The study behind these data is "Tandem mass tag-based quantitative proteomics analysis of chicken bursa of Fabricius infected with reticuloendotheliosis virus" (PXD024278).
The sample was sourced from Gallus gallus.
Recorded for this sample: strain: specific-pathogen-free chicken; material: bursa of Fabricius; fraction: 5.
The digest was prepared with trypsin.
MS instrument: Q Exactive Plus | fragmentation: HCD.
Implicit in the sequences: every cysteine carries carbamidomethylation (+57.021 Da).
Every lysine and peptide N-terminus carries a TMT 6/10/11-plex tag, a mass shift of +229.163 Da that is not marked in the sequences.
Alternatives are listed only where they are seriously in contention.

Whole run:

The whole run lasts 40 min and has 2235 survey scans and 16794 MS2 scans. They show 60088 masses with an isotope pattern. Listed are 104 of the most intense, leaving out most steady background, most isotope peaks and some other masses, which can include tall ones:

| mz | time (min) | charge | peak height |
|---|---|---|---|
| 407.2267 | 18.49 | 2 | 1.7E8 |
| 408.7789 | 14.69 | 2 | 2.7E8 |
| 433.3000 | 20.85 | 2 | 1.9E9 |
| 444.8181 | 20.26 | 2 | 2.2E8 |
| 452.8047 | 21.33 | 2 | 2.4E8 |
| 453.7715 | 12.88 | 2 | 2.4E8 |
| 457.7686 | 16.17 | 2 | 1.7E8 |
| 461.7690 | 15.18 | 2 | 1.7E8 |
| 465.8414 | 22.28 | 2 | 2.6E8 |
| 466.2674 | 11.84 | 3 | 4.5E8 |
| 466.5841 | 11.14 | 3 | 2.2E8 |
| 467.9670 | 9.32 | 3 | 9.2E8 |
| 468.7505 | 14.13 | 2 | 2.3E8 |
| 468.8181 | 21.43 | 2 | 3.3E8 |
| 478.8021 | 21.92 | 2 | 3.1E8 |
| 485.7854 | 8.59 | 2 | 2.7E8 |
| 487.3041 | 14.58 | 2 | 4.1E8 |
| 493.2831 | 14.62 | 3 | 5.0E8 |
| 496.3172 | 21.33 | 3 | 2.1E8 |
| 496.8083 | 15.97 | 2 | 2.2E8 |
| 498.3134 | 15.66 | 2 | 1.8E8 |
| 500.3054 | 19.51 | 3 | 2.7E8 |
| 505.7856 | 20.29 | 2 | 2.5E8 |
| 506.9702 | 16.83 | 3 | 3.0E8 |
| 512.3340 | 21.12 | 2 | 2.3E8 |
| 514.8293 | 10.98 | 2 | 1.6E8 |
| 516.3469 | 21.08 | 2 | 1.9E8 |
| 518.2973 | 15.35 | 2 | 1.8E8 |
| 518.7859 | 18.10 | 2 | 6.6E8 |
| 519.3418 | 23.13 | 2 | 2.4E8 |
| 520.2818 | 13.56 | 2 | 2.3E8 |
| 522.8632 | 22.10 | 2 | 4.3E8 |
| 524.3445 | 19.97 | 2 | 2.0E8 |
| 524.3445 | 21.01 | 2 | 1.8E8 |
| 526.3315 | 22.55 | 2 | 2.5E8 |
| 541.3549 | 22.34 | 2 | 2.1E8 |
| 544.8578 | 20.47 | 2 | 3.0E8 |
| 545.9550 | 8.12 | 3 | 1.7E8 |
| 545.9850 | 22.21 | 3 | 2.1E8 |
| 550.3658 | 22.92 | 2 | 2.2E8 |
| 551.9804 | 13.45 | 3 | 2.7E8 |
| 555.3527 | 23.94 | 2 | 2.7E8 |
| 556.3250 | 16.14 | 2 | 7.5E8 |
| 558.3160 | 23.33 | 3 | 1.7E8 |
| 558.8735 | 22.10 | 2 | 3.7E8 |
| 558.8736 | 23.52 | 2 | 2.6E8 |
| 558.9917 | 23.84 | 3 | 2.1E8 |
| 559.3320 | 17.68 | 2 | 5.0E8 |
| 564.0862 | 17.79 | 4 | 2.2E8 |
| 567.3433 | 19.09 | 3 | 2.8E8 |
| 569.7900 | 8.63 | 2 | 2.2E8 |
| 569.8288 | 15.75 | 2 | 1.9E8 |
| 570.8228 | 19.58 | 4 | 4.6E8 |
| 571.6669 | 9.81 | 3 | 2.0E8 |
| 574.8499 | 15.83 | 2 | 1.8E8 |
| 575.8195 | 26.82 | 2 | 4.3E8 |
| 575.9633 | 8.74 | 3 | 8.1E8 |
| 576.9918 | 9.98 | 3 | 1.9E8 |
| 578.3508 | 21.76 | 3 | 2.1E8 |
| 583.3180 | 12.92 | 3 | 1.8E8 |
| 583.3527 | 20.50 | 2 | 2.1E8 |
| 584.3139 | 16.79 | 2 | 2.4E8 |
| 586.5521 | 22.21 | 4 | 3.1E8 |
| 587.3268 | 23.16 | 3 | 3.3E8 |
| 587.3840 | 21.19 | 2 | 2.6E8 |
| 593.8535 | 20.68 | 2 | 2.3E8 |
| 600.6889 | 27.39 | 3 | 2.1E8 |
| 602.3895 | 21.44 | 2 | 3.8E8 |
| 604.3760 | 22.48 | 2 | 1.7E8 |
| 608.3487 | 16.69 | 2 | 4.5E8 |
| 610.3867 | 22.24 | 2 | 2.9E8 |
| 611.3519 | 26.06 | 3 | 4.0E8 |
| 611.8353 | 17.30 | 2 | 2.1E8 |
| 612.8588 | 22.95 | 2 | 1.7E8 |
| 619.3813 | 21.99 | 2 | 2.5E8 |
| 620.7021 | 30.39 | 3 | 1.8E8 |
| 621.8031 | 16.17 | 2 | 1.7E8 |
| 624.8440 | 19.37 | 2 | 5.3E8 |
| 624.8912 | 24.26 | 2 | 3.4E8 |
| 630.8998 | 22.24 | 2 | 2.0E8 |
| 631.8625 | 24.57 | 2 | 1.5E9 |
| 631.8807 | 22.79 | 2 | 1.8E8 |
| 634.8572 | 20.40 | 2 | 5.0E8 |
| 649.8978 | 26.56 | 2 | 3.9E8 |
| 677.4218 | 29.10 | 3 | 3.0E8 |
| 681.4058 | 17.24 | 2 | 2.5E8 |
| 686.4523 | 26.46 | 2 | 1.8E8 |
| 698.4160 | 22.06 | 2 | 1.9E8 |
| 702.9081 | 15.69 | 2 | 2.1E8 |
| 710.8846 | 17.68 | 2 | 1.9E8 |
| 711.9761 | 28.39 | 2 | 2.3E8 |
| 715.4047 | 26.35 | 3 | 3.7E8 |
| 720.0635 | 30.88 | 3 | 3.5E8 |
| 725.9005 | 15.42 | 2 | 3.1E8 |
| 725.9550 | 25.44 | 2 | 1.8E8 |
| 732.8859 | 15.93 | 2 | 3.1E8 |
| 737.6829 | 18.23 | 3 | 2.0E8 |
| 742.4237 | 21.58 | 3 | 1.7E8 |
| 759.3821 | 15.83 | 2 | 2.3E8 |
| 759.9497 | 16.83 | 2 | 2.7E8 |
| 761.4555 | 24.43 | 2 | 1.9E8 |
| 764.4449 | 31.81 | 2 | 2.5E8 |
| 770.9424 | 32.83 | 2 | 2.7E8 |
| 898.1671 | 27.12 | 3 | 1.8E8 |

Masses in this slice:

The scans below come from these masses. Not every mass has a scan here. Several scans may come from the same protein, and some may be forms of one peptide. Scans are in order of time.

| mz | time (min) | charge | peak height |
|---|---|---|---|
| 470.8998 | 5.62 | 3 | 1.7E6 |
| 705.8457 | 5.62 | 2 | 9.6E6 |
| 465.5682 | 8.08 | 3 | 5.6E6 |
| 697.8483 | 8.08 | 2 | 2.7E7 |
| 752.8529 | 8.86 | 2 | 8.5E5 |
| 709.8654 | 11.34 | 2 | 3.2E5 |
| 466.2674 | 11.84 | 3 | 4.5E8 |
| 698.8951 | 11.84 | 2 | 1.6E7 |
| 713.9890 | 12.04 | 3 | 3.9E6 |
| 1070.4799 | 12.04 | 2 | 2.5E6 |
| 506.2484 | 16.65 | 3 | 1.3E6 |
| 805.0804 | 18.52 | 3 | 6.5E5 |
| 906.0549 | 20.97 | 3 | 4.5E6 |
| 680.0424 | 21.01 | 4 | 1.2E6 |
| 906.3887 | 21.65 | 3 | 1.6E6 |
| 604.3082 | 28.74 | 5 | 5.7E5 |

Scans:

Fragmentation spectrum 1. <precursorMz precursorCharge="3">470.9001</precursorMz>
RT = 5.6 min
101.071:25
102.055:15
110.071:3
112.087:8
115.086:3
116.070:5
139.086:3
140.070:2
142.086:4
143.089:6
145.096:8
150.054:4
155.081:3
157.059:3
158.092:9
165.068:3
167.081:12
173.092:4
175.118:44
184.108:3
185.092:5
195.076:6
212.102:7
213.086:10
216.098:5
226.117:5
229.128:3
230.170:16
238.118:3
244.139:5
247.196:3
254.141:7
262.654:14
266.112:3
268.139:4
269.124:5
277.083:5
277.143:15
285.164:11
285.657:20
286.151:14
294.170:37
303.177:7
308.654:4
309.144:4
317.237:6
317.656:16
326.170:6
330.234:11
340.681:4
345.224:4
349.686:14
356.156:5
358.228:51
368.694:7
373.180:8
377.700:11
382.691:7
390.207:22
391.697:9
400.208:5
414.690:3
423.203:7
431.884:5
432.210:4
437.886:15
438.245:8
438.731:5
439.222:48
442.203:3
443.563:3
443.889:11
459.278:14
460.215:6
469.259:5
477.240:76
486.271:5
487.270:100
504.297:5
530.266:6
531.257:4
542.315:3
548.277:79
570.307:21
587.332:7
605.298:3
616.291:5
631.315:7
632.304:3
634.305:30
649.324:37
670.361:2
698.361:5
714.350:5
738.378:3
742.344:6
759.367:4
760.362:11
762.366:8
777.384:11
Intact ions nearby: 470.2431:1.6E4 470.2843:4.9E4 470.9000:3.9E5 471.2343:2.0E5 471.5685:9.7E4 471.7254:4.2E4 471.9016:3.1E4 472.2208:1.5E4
Fragment matches:
175.12,y1
303.18,y2
390.21,y3
477.24,y4
548.28,y5
649.32,y6
777.38,y7
358.23,b1
487.27,b2
634.31,b3
762.37,b4
158.09,y1-NH3
285.16,y2-H2O
286.15,y2-NH3
373.18,y3-NH3
460.22,y4-NH3
530.27,y5-H2O
631.32,y6-H2O
632.30,y6-NH3
759.37,y7-H2O
760.36,y7-NH3
469.26,b2-H2O
570.31,b3-CH4SO
616.29,b3-H2O
698.36,b4-CH4SO
330.23,a1
459.28,a2
145.10,internal TA-CO
155.08,internal TA-H2O
173.09,internal TA
216.10,internal SQ
277.08,internal EM[Oxidation]
101.07,immonium Q
102.06,immonium E
112.09,immonium R-NH3
230.17,intact tag
Interpretation: QEM[Oxidation]QTASSQR
Confidence: firm, 99%
Source protein: Heterogeneous nuclear ribonucleoprotein A3 (HNRNPA3, A0A8V0ZQZ3)

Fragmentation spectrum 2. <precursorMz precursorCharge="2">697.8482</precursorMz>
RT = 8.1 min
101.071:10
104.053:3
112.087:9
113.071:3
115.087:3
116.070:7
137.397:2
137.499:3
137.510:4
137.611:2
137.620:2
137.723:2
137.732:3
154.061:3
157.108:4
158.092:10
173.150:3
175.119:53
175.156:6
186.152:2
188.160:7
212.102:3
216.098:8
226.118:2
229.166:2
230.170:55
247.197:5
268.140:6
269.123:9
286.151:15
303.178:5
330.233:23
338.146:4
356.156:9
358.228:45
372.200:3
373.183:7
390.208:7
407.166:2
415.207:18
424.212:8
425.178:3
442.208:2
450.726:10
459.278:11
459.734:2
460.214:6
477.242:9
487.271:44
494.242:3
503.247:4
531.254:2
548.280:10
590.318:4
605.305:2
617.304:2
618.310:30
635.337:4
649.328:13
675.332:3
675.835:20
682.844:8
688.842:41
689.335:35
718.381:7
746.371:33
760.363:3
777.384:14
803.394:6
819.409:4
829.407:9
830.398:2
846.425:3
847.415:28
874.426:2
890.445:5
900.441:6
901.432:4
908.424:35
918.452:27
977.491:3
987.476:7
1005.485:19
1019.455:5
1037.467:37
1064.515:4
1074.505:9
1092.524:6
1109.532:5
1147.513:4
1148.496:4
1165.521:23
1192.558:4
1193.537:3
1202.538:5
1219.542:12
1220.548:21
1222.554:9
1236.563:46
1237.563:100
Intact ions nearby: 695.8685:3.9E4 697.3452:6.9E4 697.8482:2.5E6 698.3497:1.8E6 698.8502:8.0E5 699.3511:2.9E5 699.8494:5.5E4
Compared with scan 1, this peptide measures about 16.00 Da lighter. Recurring here: scan 1's b2, y1, y2, y3, y4, y5, y6 and y7. Moved by the same mass: scan 1's b3 to 618.31, b4 to 746.37.
Fragment matches:
175.12,y1
303.18,y2
390.21,y3
477.24,y4
548.28,y5
649.33,y6
777.38,y7
908.42,y8
1037.47,y9
358.23,b1
487.27,b2
618.31,b3
746.37,b4
847.42,b5
918.45,b6
1005.49,b7
1092.52,b8
157.11,y1-H2O
158.09,y1-NH3
286.15,y2-NH3
372.20,y3-H2O
373.18,y3-NH3
460.21,y4-NH3
531.25,y5-NH3
760.36,y7-NH3
1019.46,y9-H2O
829.41,b5-H2O
830.40,b5-NH3
900.44,b6-H2O
901.43,b6-NH3
987.48,b7-H2O
1074.51,b8-H2O
330.23,a1
459.28,a2
590.32,a3
977.49,a7
688.84,prec-H2O^2+
689.34,prec-NH3^2+
216.10,internal SQ
101.07,immonium Q
104.05,immonium M
112.09,immonium R-NH3
230.17,intact tag
Interpretation: QEMQTASSQR
Confidence: firm, 99%
Source protein: Heterogeneous nuclear ribonucleoprotein A3 (HNRNPA3, A0A8V0ZQZ3)

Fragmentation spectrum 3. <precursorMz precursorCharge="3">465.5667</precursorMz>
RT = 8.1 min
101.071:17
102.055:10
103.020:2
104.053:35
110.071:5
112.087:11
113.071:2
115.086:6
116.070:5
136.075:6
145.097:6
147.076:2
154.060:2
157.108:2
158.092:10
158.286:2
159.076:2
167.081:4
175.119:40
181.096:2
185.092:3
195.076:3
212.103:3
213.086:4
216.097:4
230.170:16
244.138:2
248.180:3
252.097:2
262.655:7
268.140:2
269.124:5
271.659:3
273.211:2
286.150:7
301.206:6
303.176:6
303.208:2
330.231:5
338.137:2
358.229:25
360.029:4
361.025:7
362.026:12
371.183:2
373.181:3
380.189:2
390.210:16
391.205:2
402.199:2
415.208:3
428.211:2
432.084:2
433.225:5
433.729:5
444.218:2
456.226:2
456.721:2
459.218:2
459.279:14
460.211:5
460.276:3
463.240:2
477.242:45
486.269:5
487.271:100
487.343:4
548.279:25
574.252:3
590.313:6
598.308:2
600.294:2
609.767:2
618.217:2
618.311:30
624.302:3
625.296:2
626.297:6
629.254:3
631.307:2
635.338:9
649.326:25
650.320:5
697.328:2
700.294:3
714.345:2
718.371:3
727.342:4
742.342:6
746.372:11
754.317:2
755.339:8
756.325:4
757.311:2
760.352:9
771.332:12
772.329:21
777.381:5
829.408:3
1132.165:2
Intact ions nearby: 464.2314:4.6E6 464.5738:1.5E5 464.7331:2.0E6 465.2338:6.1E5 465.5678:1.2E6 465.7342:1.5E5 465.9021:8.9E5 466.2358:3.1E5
Same neutral mass as scan 2, at another charge and at about the same time. Shared peaks include scan 2's b4, y1, y2, y3, y4, y5, y6 and y7.
Fragment matches:
175.12,y1
303.18,y2
390.21,y3
477.24,y4
548.28,y5
649.33,y6
777.38,y7
358.23,b1
487.27,b2
618.31,b3
746.37,b4
157.11,y1-H2O
158.09,y1-NH3
286.15,y2-NH3
373.18,y3-NH3
460.21,y4-NH3
760.35,y7-NH3
380.19,y7-H2O^2+
829.41,b5-H2O
330.23,a1
459.28,a2
590.31,a3
718.37,a4
159.08,internal AS
216.10,internal SQ
101.07,immonium Q
102.06,immonium E
104.05,immonium M
112.09,immonium R-NH3
230.17,intact tag
Interpretation: QEMQTASSQR
Confidence: firm, 99%
Source protein: Heterogeneous nuclear ribonucleoprotein A3 (HNRNPA3, A0A8V0ZQZ3)

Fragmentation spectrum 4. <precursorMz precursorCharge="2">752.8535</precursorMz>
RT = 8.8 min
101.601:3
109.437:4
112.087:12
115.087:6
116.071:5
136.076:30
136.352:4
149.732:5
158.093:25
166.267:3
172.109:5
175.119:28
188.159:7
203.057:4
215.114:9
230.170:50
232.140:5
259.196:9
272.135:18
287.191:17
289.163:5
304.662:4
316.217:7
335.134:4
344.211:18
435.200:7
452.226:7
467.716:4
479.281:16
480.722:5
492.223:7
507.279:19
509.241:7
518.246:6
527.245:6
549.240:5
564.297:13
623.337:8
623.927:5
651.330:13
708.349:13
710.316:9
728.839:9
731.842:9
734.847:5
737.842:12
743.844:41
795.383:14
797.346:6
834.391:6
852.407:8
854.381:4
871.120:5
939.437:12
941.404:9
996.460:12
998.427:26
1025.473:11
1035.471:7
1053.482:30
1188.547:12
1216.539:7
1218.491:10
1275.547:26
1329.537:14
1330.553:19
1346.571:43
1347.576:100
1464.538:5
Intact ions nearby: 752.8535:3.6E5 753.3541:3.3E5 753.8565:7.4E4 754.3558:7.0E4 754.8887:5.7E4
Fragment matches:
175.12,y1
232.14,y2
289.16,y3
452.23,y4
509.24,y5
710.32,y8
797.35,y9
854.38,y10
941.40,y11
998.43,y12
1218.49,y14
287.19,b1
344.21,b2
507.28,b3
564.30,b4
651.33,b5
708.35,b6
795.38,b7
852.41,b8
939.44,b9
996.46,b10
1053.48,b11
1216.54,b12
158.09,y1-NH3
215.11,y2-NH3
272.14,y3-NH3
435.20,y4-NH3
492.22,y5-NH3
549.24,y6-NH3
834.39,b8-H2O
1035.47,b11-H2O
259.20,a1
316.22,a2
479.28,a3
623.34,a5
1188.55,a12
743.84,prec-H2O^2+
335.13,internal GGYG
112.09,immonium R-NH3
136.08,immonium Y
230.17,intact tag
Interpretation: GGYGSGSGSGGYGGR
Confidence: firm, 99%
Source protein: Heterogeneous nuclear ribonucleoprotein A3 (HNRNPA3, A0A8V0ZQZ3)

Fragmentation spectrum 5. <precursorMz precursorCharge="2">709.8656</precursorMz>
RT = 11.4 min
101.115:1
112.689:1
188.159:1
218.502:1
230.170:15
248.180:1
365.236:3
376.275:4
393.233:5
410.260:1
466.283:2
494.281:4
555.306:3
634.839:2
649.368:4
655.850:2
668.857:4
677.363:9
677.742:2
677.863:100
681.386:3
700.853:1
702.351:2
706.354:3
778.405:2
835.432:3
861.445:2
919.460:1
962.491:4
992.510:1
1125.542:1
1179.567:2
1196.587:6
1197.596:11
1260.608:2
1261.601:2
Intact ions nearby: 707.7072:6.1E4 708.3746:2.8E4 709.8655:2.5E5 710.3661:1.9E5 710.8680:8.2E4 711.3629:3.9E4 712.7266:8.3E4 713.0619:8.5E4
Fragment matches:
376.28,y1
649.37,y4
778.41,y5
393.23,b1
494.28,b2
861.45,y6-CH4SO
962.49,y7-CH4SO
706.35,b4-CH4SO
365.24,a1
466.28,a2
677.86,prec-CH4SO^2+
700.85,prec-H2O^2+
230.17,intact tag
Interpretation: YTM[Oxidation]EGSEK
Confidence: good, 90%
Source protein: Pyridine nucleotide-disulfide oxidoreductase domain-containing protein 1 (PYROXD1, A0A8V0YNN2)

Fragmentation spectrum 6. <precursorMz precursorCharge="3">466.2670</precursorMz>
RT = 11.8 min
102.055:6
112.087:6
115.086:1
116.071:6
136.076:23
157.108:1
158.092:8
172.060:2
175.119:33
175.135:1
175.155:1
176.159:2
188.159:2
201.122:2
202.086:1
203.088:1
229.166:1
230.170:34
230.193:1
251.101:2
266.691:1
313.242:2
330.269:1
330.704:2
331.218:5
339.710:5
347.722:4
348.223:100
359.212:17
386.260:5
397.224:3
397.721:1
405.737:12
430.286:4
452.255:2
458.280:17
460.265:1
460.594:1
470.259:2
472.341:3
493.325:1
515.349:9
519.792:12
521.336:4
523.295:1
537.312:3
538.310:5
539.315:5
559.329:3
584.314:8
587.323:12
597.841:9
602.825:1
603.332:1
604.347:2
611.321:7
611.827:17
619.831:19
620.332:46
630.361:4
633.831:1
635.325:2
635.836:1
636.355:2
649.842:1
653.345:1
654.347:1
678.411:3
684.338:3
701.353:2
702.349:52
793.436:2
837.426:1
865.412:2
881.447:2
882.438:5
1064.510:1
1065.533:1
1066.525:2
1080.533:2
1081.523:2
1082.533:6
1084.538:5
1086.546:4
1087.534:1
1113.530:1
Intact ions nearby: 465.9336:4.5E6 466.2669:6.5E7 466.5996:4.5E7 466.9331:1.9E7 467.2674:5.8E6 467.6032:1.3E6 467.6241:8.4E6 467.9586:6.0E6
Fragment matches:
175.12,y1
266.69,y2^2+
348.22,y3^2+
405.74,y4^2+
470.26,y5^2+
519.79,y6^2+
359.21,b1
458.28,b2
587.32,b3
702.35,b4
865.41,b5
157.11,y1-H2O
158.09,y1-NH3
515.35,y2-NH3
678.41,y3-NH3
339.71,y3-NH3^2+
793.44,y4-NH3
397.22,y4-NH3^2+
684.34,b4-H2O
331.22,a1
430.29,a2
559.33,a3
460.27,prec-H2O^3+
460.59,prec-NH3^3+
636.36,internal DYK
102.06,immonium E
112.09,immonium R-NH3
136.08,immonium Y
230.17,intact tag
Interpretation: EVEDYKR
Confidence: firm, 99%
Source protein: Heterogeneous nuclear ribonucleoprotein A3 (HNRNPA3, A0A8V0ZQZ3)

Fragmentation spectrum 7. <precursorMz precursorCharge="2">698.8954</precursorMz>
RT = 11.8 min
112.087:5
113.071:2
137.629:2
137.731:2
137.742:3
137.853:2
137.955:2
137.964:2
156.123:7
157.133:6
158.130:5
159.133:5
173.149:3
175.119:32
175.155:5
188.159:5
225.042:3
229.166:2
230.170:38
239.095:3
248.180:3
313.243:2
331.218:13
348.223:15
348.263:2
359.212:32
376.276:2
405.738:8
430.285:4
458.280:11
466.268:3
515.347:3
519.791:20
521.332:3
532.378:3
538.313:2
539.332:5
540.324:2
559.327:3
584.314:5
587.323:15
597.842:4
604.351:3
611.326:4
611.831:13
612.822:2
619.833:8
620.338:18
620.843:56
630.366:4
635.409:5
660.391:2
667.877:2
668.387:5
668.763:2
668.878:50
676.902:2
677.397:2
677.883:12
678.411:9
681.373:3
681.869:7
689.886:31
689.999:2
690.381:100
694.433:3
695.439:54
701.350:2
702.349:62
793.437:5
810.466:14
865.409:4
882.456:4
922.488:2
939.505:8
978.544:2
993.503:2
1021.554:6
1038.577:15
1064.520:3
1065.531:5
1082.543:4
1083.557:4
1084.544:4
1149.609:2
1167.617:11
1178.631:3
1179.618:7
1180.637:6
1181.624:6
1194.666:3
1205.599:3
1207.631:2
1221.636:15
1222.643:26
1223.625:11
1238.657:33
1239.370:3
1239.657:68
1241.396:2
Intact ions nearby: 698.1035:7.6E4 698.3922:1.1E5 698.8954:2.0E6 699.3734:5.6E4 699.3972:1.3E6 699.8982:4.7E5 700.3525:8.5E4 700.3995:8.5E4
The same neutral mass as scan 6, in a different charge state and at about the same time. The peaks in common include that scan's b1, b2, b3, b4, b5, y1, y4^2+ and y6^2+.
Fragment matches:
175.12,y1
532.38,y2
695.44,y3
810.47,y4
405.74,y4^2+
939.51,y5
1038.58,y6
519.79,y6^2+
359.21,b1
458.28,b2
587.32,b3
702.35,b4
865.41,b5
515.35,y2-NH3
678.41,y3-NH3
793.44,y4-NH3
922.49,y5-NH3
1021.55,y6-NH3
331.22,a1
430.29,a2
559.33,a3
689.89,prec-H2O^2+
690.38,prec-NH3^2+
112.09,immonium R-NH3
230.17,intact tag
Interpretation: EVEDYKR
Confidence: firm, 99%
Source protein: Heterogeneous nuclear ribonucleoprotein A3 (HNRNPA3, A0A8V0ZQZ3)

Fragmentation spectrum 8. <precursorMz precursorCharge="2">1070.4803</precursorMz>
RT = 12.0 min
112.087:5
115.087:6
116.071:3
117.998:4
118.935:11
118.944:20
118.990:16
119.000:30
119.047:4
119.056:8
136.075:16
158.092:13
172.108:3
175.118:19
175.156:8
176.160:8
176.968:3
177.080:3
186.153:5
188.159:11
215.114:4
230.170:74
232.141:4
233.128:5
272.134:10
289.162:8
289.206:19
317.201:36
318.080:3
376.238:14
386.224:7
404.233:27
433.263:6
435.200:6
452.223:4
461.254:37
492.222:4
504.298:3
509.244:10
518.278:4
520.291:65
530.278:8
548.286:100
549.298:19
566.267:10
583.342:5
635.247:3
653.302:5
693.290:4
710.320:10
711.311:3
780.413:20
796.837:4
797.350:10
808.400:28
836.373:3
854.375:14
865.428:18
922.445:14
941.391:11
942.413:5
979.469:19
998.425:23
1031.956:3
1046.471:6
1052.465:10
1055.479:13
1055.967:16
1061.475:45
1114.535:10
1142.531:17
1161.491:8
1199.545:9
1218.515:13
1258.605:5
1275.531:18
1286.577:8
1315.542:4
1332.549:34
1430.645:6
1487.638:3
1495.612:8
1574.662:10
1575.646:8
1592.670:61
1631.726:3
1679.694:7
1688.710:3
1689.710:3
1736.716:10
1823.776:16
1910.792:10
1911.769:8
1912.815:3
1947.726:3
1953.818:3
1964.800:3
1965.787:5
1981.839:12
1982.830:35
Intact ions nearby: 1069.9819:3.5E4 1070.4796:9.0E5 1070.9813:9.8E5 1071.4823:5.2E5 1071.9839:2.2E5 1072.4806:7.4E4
Relative to scan 4, the neutral mass is about 635.25 Da heavier. The peaks in common include scan 4's y4, y5, y8, y9, y10, y11, y12 and y14. Moved by the same mass: that scan's b1 to 922.45 (b8 here), b2 to 979.47 (b9 here), b3 to 1142.53 (b10 here), b4 to 1199.55 (b11 here), b5 to 1286.58 (b12 here).
Fragment matches:
175.12,y1
232.14,y2
289.16,y3
452.22,y4
509.24,y5
566.27,y6
653.30,y7
710.32,y8
797.35,y9
854.38,y10
941.39,y11
998.43,y12
1161.49,y13
1218.52,y14
1275.53,y15
1332.55,y16
1495.61,y17
1592.67,y18
796.84,y18^2+
1679.69,y19
1736.72,y20
1823.78,y21
317.20,b1
404.23,b2
461.25,b3
548.29,b4
808.40,b6
865.43,b7
922.45,b8
979.47,b9
1142.53,b10
1199.55,b11
1286.58,b12
1430.65,b14
1487.64,b15
1574.66,b16
1631.73,b17
1688.71,b18
158.09,y1-NH3
215.11,y2-NH3
272.13,y3-NH3
435.20,y4-NH3
492.22,y5-NH3
693.29,y8-NH3
836.37,y10-H2O
1315.54,y16-NH3
1575.65,y18-NH3
386.22,b2-H2O
530.28,b4-H2O
289.21,a1
376.24,a2
433.26,a3
520.29,a4
1114.54,a10
1061.48,prec-H2O^2+
112.09,immonium R-NH3
136.08,immonium Y
230.17,intact tag
1689.71,b18 M+1
Interpretation: SSGSPYGGGYGSGSGSGGYGGR
Confidence: firm, 99%
Source protein: Heterogeneous nuclear ribonucleoprotein A3 (HNRNPA3, A0A8V0ZQZ3)

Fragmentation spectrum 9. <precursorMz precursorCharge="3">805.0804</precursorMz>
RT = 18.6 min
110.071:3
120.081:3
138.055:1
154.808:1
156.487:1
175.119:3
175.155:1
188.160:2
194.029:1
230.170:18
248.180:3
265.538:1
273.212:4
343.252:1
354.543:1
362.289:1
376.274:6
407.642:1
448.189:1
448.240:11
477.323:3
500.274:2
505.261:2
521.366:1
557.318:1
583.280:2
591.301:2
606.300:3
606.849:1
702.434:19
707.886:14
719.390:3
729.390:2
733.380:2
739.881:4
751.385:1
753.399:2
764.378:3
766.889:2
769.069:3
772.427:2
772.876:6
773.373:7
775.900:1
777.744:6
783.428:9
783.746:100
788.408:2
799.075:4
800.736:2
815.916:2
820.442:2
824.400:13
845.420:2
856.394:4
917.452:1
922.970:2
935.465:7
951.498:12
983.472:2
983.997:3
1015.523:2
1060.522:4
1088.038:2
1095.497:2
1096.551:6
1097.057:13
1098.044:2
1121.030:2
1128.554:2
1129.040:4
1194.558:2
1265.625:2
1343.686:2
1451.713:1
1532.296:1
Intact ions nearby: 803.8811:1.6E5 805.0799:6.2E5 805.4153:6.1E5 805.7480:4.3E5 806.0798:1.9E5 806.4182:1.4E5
Fragment matches:
376.27,y1
477.32,y2
702.43,y4
739.88,y10^2+
448.24,b1
505.26,b2
606.30,b3
719.39,b4
820.44,b5
935.47,b6
1095.50,b7
1194.56,b8
856.39,b12^2+
707.89,y10-CH4SO^2+
917.45,b6-H2O
783.75,prec-CH4SO^3+
799.08,prec-H2O^3+
230.17,intact tag
Interpretation: W[Dioxidation]GTLTDCVVM[Oxidation]RDPQTK
Confidence: good, 90%
Source protein: Heterogeneous nuclear ribonucleoprotein A3 (HNRNPA3, A0A8V0ZQZ3)

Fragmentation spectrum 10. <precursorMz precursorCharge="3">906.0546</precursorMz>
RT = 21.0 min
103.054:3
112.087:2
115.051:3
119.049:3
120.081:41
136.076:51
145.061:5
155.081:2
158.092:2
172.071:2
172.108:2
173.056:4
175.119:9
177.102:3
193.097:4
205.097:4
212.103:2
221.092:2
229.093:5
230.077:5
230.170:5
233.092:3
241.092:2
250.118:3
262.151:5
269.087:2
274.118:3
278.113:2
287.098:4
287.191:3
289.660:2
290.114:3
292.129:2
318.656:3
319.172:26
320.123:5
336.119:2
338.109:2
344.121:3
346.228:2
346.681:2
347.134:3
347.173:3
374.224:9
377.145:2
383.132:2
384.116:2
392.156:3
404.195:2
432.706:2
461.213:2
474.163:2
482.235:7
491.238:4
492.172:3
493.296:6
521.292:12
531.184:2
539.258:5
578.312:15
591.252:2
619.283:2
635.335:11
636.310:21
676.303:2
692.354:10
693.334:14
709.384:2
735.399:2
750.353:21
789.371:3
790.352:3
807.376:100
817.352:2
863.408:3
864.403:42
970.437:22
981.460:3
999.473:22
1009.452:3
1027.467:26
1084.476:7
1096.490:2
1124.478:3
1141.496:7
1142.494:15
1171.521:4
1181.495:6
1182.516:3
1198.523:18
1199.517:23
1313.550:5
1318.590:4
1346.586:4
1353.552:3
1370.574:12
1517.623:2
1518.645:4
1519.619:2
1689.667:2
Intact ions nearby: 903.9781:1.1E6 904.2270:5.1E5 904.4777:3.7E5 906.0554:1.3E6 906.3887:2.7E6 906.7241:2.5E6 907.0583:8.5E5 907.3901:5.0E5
Fragment matches:
175.12,y1
262.15,y2
319.17,y3
482.24,y4
539.26,y5
636.31,y6
318.66,y6^2+
693.33,y7
347.17,y7^2+
750.35,y8
404.20,y9^2+
970.44,y10
1084.48,y11
1141.50,y12
1198.52,y13
1313.55,y14
1370.57,y15
287.19,b1
374.22,b2
521.29,b3
578.31,b4
635.34,b5
692.35,b6
807.38,b7
864.40,b8
1027.47,b9
1142.49,b10
1199.52,b11
1346.59,b12
1518.65,b14
158.09,y1-NH3
619.28,y6-NH3
676.30,y7-NH3
790.35,y9-NH3
591.25,y13-NH3^2+
1353.55,y15-NH3
789.37,b7-H2O
1009.45,b9-H2O
1124.48,b10-H2O
1181.50,b11-H2O
346.23,a2
493.30,a3
999.47,a9
1171.52,a11
1318.59,a12
115.05,internal GG
145.06,internal GS
155.08,internal GP
172.07,internal GN
173.06,internal GD
177.10,internal FG-CO
193.10,internal GY-CO
205.10,internal FG
212.10,internal GGP
221.09,internal GY
229.09,internal GGN
230.08,internal GGD
250.12,internal NY-CO
274.12,internal SFG-H2O
278.11,internal NY
287.10,internal GGGD
292.13,internal SFG
320.12,internal N[Deamidated]GF
336.12,internal DGY
344.12,internal DGGN
377.15,internal N[Deamidated]GFG
392.16,internal GGNY
112.09,immonium R-NH3
120.08,immonium F
136.08,immonium Y
230.17,intact tag
Interpretation: GSFGGGDGYN[Deamidated]GFGDGGNYGGGPGYGSR
Confidence: firm, 99%
Source protein: Heterogeneous nuclear ribonucleoprotein A3 (HNRNPA3, A0A8V0ZQZ3)

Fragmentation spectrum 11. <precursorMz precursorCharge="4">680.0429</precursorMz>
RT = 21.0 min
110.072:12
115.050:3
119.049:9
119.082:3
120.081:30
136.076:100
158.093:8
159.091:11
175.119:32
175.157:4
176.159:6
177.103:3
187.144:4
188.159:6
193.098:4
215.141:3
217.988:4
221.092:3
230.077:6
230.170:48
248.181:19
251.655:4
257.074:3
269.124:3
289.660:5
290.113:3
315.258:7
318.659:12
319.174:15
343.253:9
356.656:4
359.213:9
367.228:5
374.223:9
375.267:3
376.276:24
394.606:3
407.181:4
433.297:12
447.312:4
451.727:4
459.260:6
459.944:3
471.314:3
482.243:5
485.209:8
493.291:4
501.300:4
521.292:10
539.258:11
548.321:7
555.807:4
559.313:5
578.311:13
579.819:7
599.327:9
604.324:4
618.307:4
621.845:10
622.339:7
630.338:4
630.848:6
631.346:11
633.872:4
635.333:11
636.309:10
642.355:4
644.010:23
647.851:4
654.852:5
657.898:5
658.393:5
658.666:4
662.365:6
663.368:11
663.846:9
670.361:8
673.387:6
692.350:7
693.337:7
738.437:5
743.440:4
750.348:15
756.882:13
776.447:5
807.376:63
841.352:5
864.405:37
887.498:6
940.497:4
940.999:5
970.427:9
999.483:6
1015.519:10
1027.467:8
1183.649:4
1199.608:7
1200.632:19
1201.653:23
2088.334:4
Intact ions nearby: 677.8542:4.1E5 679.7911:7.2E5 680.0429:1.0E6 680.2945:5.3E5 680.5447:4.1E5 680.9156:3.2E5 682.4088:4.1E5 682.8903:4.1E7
Fragment matches:
175.12,y1
319.17,y3
482.24,y4
539.26,y5
636.31,y6
318.66,y6^2+
693.34,y7
750.35,y8
970.43,y10
374.22,b2
521.29,b3
578.31,b4
635.33,b5
692.35,b6
807.38,b7
864.41,b8
1027.47,b9
158.09,y1-NH3
618.31,y6-H2O
493.29,a3
115.05,internal GG
193.10,internal GY-CO
221.09,internal GY
230.08,internal GGD
269.12,internal GGGP
120.08,immonium F
136.08,immonium Y
230.17,intact tag
Interpretation: GSFGGGDGYN[Deamidated]GFGDGGNYGGGPGYGSR isolated at M+1
Confidence: fair, 75%
Alternative assignments: GSFGGGDGYNGFGDGGN[Deamidated]YGGGPGYGSR isolated at M+1 (speculative, 15%)
Source protein: Heterogeneous nuclear ribonucleoprotein A3 (HNRNPA3, A0A8V0ZQZ3)

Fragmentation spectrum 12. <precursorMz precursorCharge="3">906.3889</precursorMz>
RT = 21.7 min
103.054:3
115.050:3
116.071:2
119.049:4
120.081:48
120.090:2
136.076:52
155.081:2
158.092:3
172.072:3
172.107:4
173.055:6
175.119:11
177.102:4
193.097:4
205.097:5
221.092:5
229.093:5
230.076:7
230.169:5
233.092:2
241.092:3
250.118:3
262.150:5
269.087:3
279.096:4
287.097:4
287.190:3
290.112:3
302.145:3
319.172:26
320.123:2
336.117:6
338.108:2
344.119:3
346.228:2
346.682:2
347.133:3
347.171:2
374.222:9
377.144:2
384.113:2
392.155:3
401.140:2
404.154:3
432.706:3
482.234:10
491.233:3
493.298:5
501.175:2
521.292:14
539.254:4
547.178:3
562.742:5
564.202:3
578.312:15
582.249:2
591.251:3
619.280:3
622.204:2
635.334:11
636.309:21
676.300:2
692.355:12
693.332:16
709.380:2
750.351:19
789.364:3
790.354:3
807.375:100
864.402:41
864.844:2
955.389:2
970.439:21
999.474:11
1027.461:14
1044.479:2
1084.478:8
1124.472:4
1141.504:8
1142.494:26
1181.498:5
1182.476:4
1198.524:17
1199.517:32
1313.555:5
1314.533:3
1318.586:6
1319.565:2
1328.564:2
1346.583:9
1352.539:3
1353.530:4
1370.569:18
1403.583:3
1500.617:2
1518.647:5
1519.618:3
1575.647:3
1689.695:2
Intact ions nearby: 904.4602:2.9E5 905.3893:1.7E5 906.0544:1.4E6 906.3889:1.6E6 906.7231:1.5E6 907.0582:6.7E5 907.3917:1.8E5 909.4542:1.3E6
Fragment matches:
175.12,y1
262.15,y2
319.17,y3
482.23,y4
539.25,y5
636.31,y6
693.33,y7
347.17,y7^2+
750.35,y8
970.44,y10
1084.48,y11
1141.50,y12
1198.52,y13
1313.56,y14
1370.57,y15
1689.70,y18
955.39,y20^2+
287.19,b1
374.22,b2
521.29,b3
578.31,b4
635.33,b5
692.36,b6
807.38,b7
864.40,b8
1027.46,b9
1142.49,b10
1199.52,b11
1346.58,b12
1518.65,b14
1575.65,b15
158.09,y1-NH3
302.15,y3-NH3
619.28,y6-NH3
676.30,y7-NH3
790.35,y9-NH3
562.74,y12-NH3^2+
591.25,y13-NH3^2+
1353.53,y15-NH3
789.36,b7-H2O
1124.47,b10-H2O
1181.50,b11-H2O
1182.48,b11-NH3
1328.56,b12-H2O
1500.62,b14-H2O
346.23,a2
493.30,a3
999.47,a9
1318.59,a12
115.05,internal GG
155.08,internal GP
172.07,internal GN
173.06,internal GD
177.10,internal FG-CO
193.10,internal GY-CO
205.10,internal FG
221.09,internal GY
229.09,internal GGN
230.08,internal GGD
279.10,internal YN[Deamidated]
287.10,internal GGGD
320.12,internal N[Deamidated]GF
336.12,internal DGY
344.12,internal DGGN
377.14,internal N[Deamidated]GFG
392.16,internal GGNY
120.08,immonium F
136.08,immonium Y
230.17,intact tag
Interpretation: GSFGGGDGYN[Deamidated]GFGDGGNYGGGPGYGSR isolated at M+1
Confidence: good, 90%
Source protein: Heterogeneous nuclear ribonucleoprotein A3 (HNRNPA3, A0A8V0ZQZ3)

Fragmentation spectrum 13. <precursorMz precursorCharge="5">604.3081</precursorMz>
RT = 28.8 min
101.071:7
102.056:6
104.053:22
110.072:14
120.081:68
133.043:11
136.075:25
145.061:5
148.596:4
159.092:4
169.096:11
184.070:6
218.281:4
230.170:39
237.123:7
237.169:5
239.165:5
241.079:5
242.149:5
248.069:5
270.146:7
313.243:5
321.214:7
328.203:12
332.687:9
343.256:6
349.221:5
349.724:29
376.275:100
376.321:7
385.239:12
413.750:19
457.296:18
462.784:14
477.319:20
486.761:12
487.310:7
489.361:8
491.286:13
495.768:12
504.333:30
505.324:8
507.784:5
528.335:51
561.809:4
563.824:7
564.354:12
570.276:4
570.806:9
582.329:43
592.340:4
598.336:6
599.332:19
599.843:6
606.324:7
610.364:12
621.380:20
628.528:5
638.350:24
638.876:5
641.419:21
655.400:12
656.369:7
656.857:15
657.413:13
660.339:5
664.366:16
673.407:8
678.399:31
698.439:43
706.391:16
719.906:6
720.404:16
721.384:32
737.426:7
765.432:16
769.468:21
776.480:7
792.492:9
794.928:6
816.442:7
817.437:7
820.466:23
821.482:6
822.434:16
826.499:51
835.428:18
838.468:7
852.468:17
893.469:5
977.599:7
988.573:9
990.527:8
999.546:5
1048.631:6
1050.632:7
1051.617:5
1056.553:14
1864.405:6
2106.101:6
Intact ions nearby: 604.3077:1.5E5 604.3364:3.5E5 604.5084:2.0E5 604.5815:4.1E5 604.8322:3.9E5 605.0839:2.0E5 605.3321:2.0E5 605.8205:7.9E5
Fragment matches:
376.28,y1
462.78,y6^2+
563.82,y8^2+
599.33,y9^2+
656.86,y10^2+
706.39,y11^2+
835.43,y13^2+
491.29,b3
638.35,b4
737.43,b5
838.47,b6
820.47,b6-H2O
102.06,immonium E
104.05,immonium M
110.07,immonium H
120.08,immonium F
133.04,immonium C(cam)
136.08,immonium Y
230.17,intact tag
Interpretation: GFGFVTYSCVEEVDAAMSARPHK isolated at M+1
Confidence: firm, 99%
Source protein: Heterogeneous nuclear ribonucleoprotein A3 (HNRNPA3, A0A8V0ZQZ3)

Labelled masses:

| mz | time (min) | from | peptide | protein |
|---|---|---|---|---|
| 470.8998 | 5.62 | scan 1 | QEM[Oxidation]QTASSQR | HNRNPA3 |
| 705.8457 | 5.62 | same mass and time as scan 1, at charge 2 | QEM[Oxidation]QTASSQR | HNRNPA3 |
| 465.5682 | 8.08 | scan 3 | QEMQTASSQR | HNRNPA3 |
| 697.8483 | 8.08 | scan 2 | QEMQTASSQR | HNRNPA3 |
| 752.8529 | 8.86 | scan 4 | GGYGSGSGSGGYGGR | HNRNPA3 |
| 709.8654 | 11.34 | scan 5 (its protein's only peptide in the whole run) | YTM[Oxidation]EGSEK | PYROXD1 (rests on one peptide) |
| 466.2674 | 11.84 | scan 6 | EVEDYKR | HNRNPA3 |
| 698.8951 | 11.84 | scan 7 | EVEDYKR | HNRNPA3 |
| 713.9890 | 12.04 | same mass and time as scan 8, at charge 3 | SSGSPYGGGYGSGSGSGGYGGR | HNRNPA3 |
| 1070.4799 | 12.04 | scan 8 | SSGSPYGGGYGSGSGSGGYGGR | HNRNPA3 |
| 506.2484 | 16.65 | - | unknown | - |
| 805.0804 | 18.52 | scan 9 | W[Dioxidation]GTLTDCVVM[Oxidation]RDPQTK | HNRNPA3 |
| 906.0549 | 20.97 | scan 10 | GSFGGGDGYN[Deamidated]GFGDGGNYGGGPGYGSR | HNRNPA3 |
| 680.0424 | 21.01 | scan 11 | GSFGGGDGYN[Deamidated]GFGDGGNYGGGPGYGSR isolated at M+1 (uncertain) | HNRNPA3 |
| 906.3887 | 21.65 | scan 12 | GSFGGGDGYN[Deamidated]GFGDGGNYGGGPGYGSR isolated at M+1 | HNRNPA3 |
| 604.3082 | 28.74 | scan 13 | GFGFVTYSCVEEVDAAMSARPHK isolated at M+1 | HNRNPA3 |

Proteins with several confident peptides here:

- Scans 1, 2, 3, 4, 6, 7, 8, 9, 10, 11, 12 and 13: 7 peptides of Heterogeneous nuclear ribonucleoprotein A3 (HNRNPA3, A0A8V0ZQZ3). These scans cover residues 9-15, 56-71, 75-97, 203-212, 262-288 and 360-381 of its 383 residues.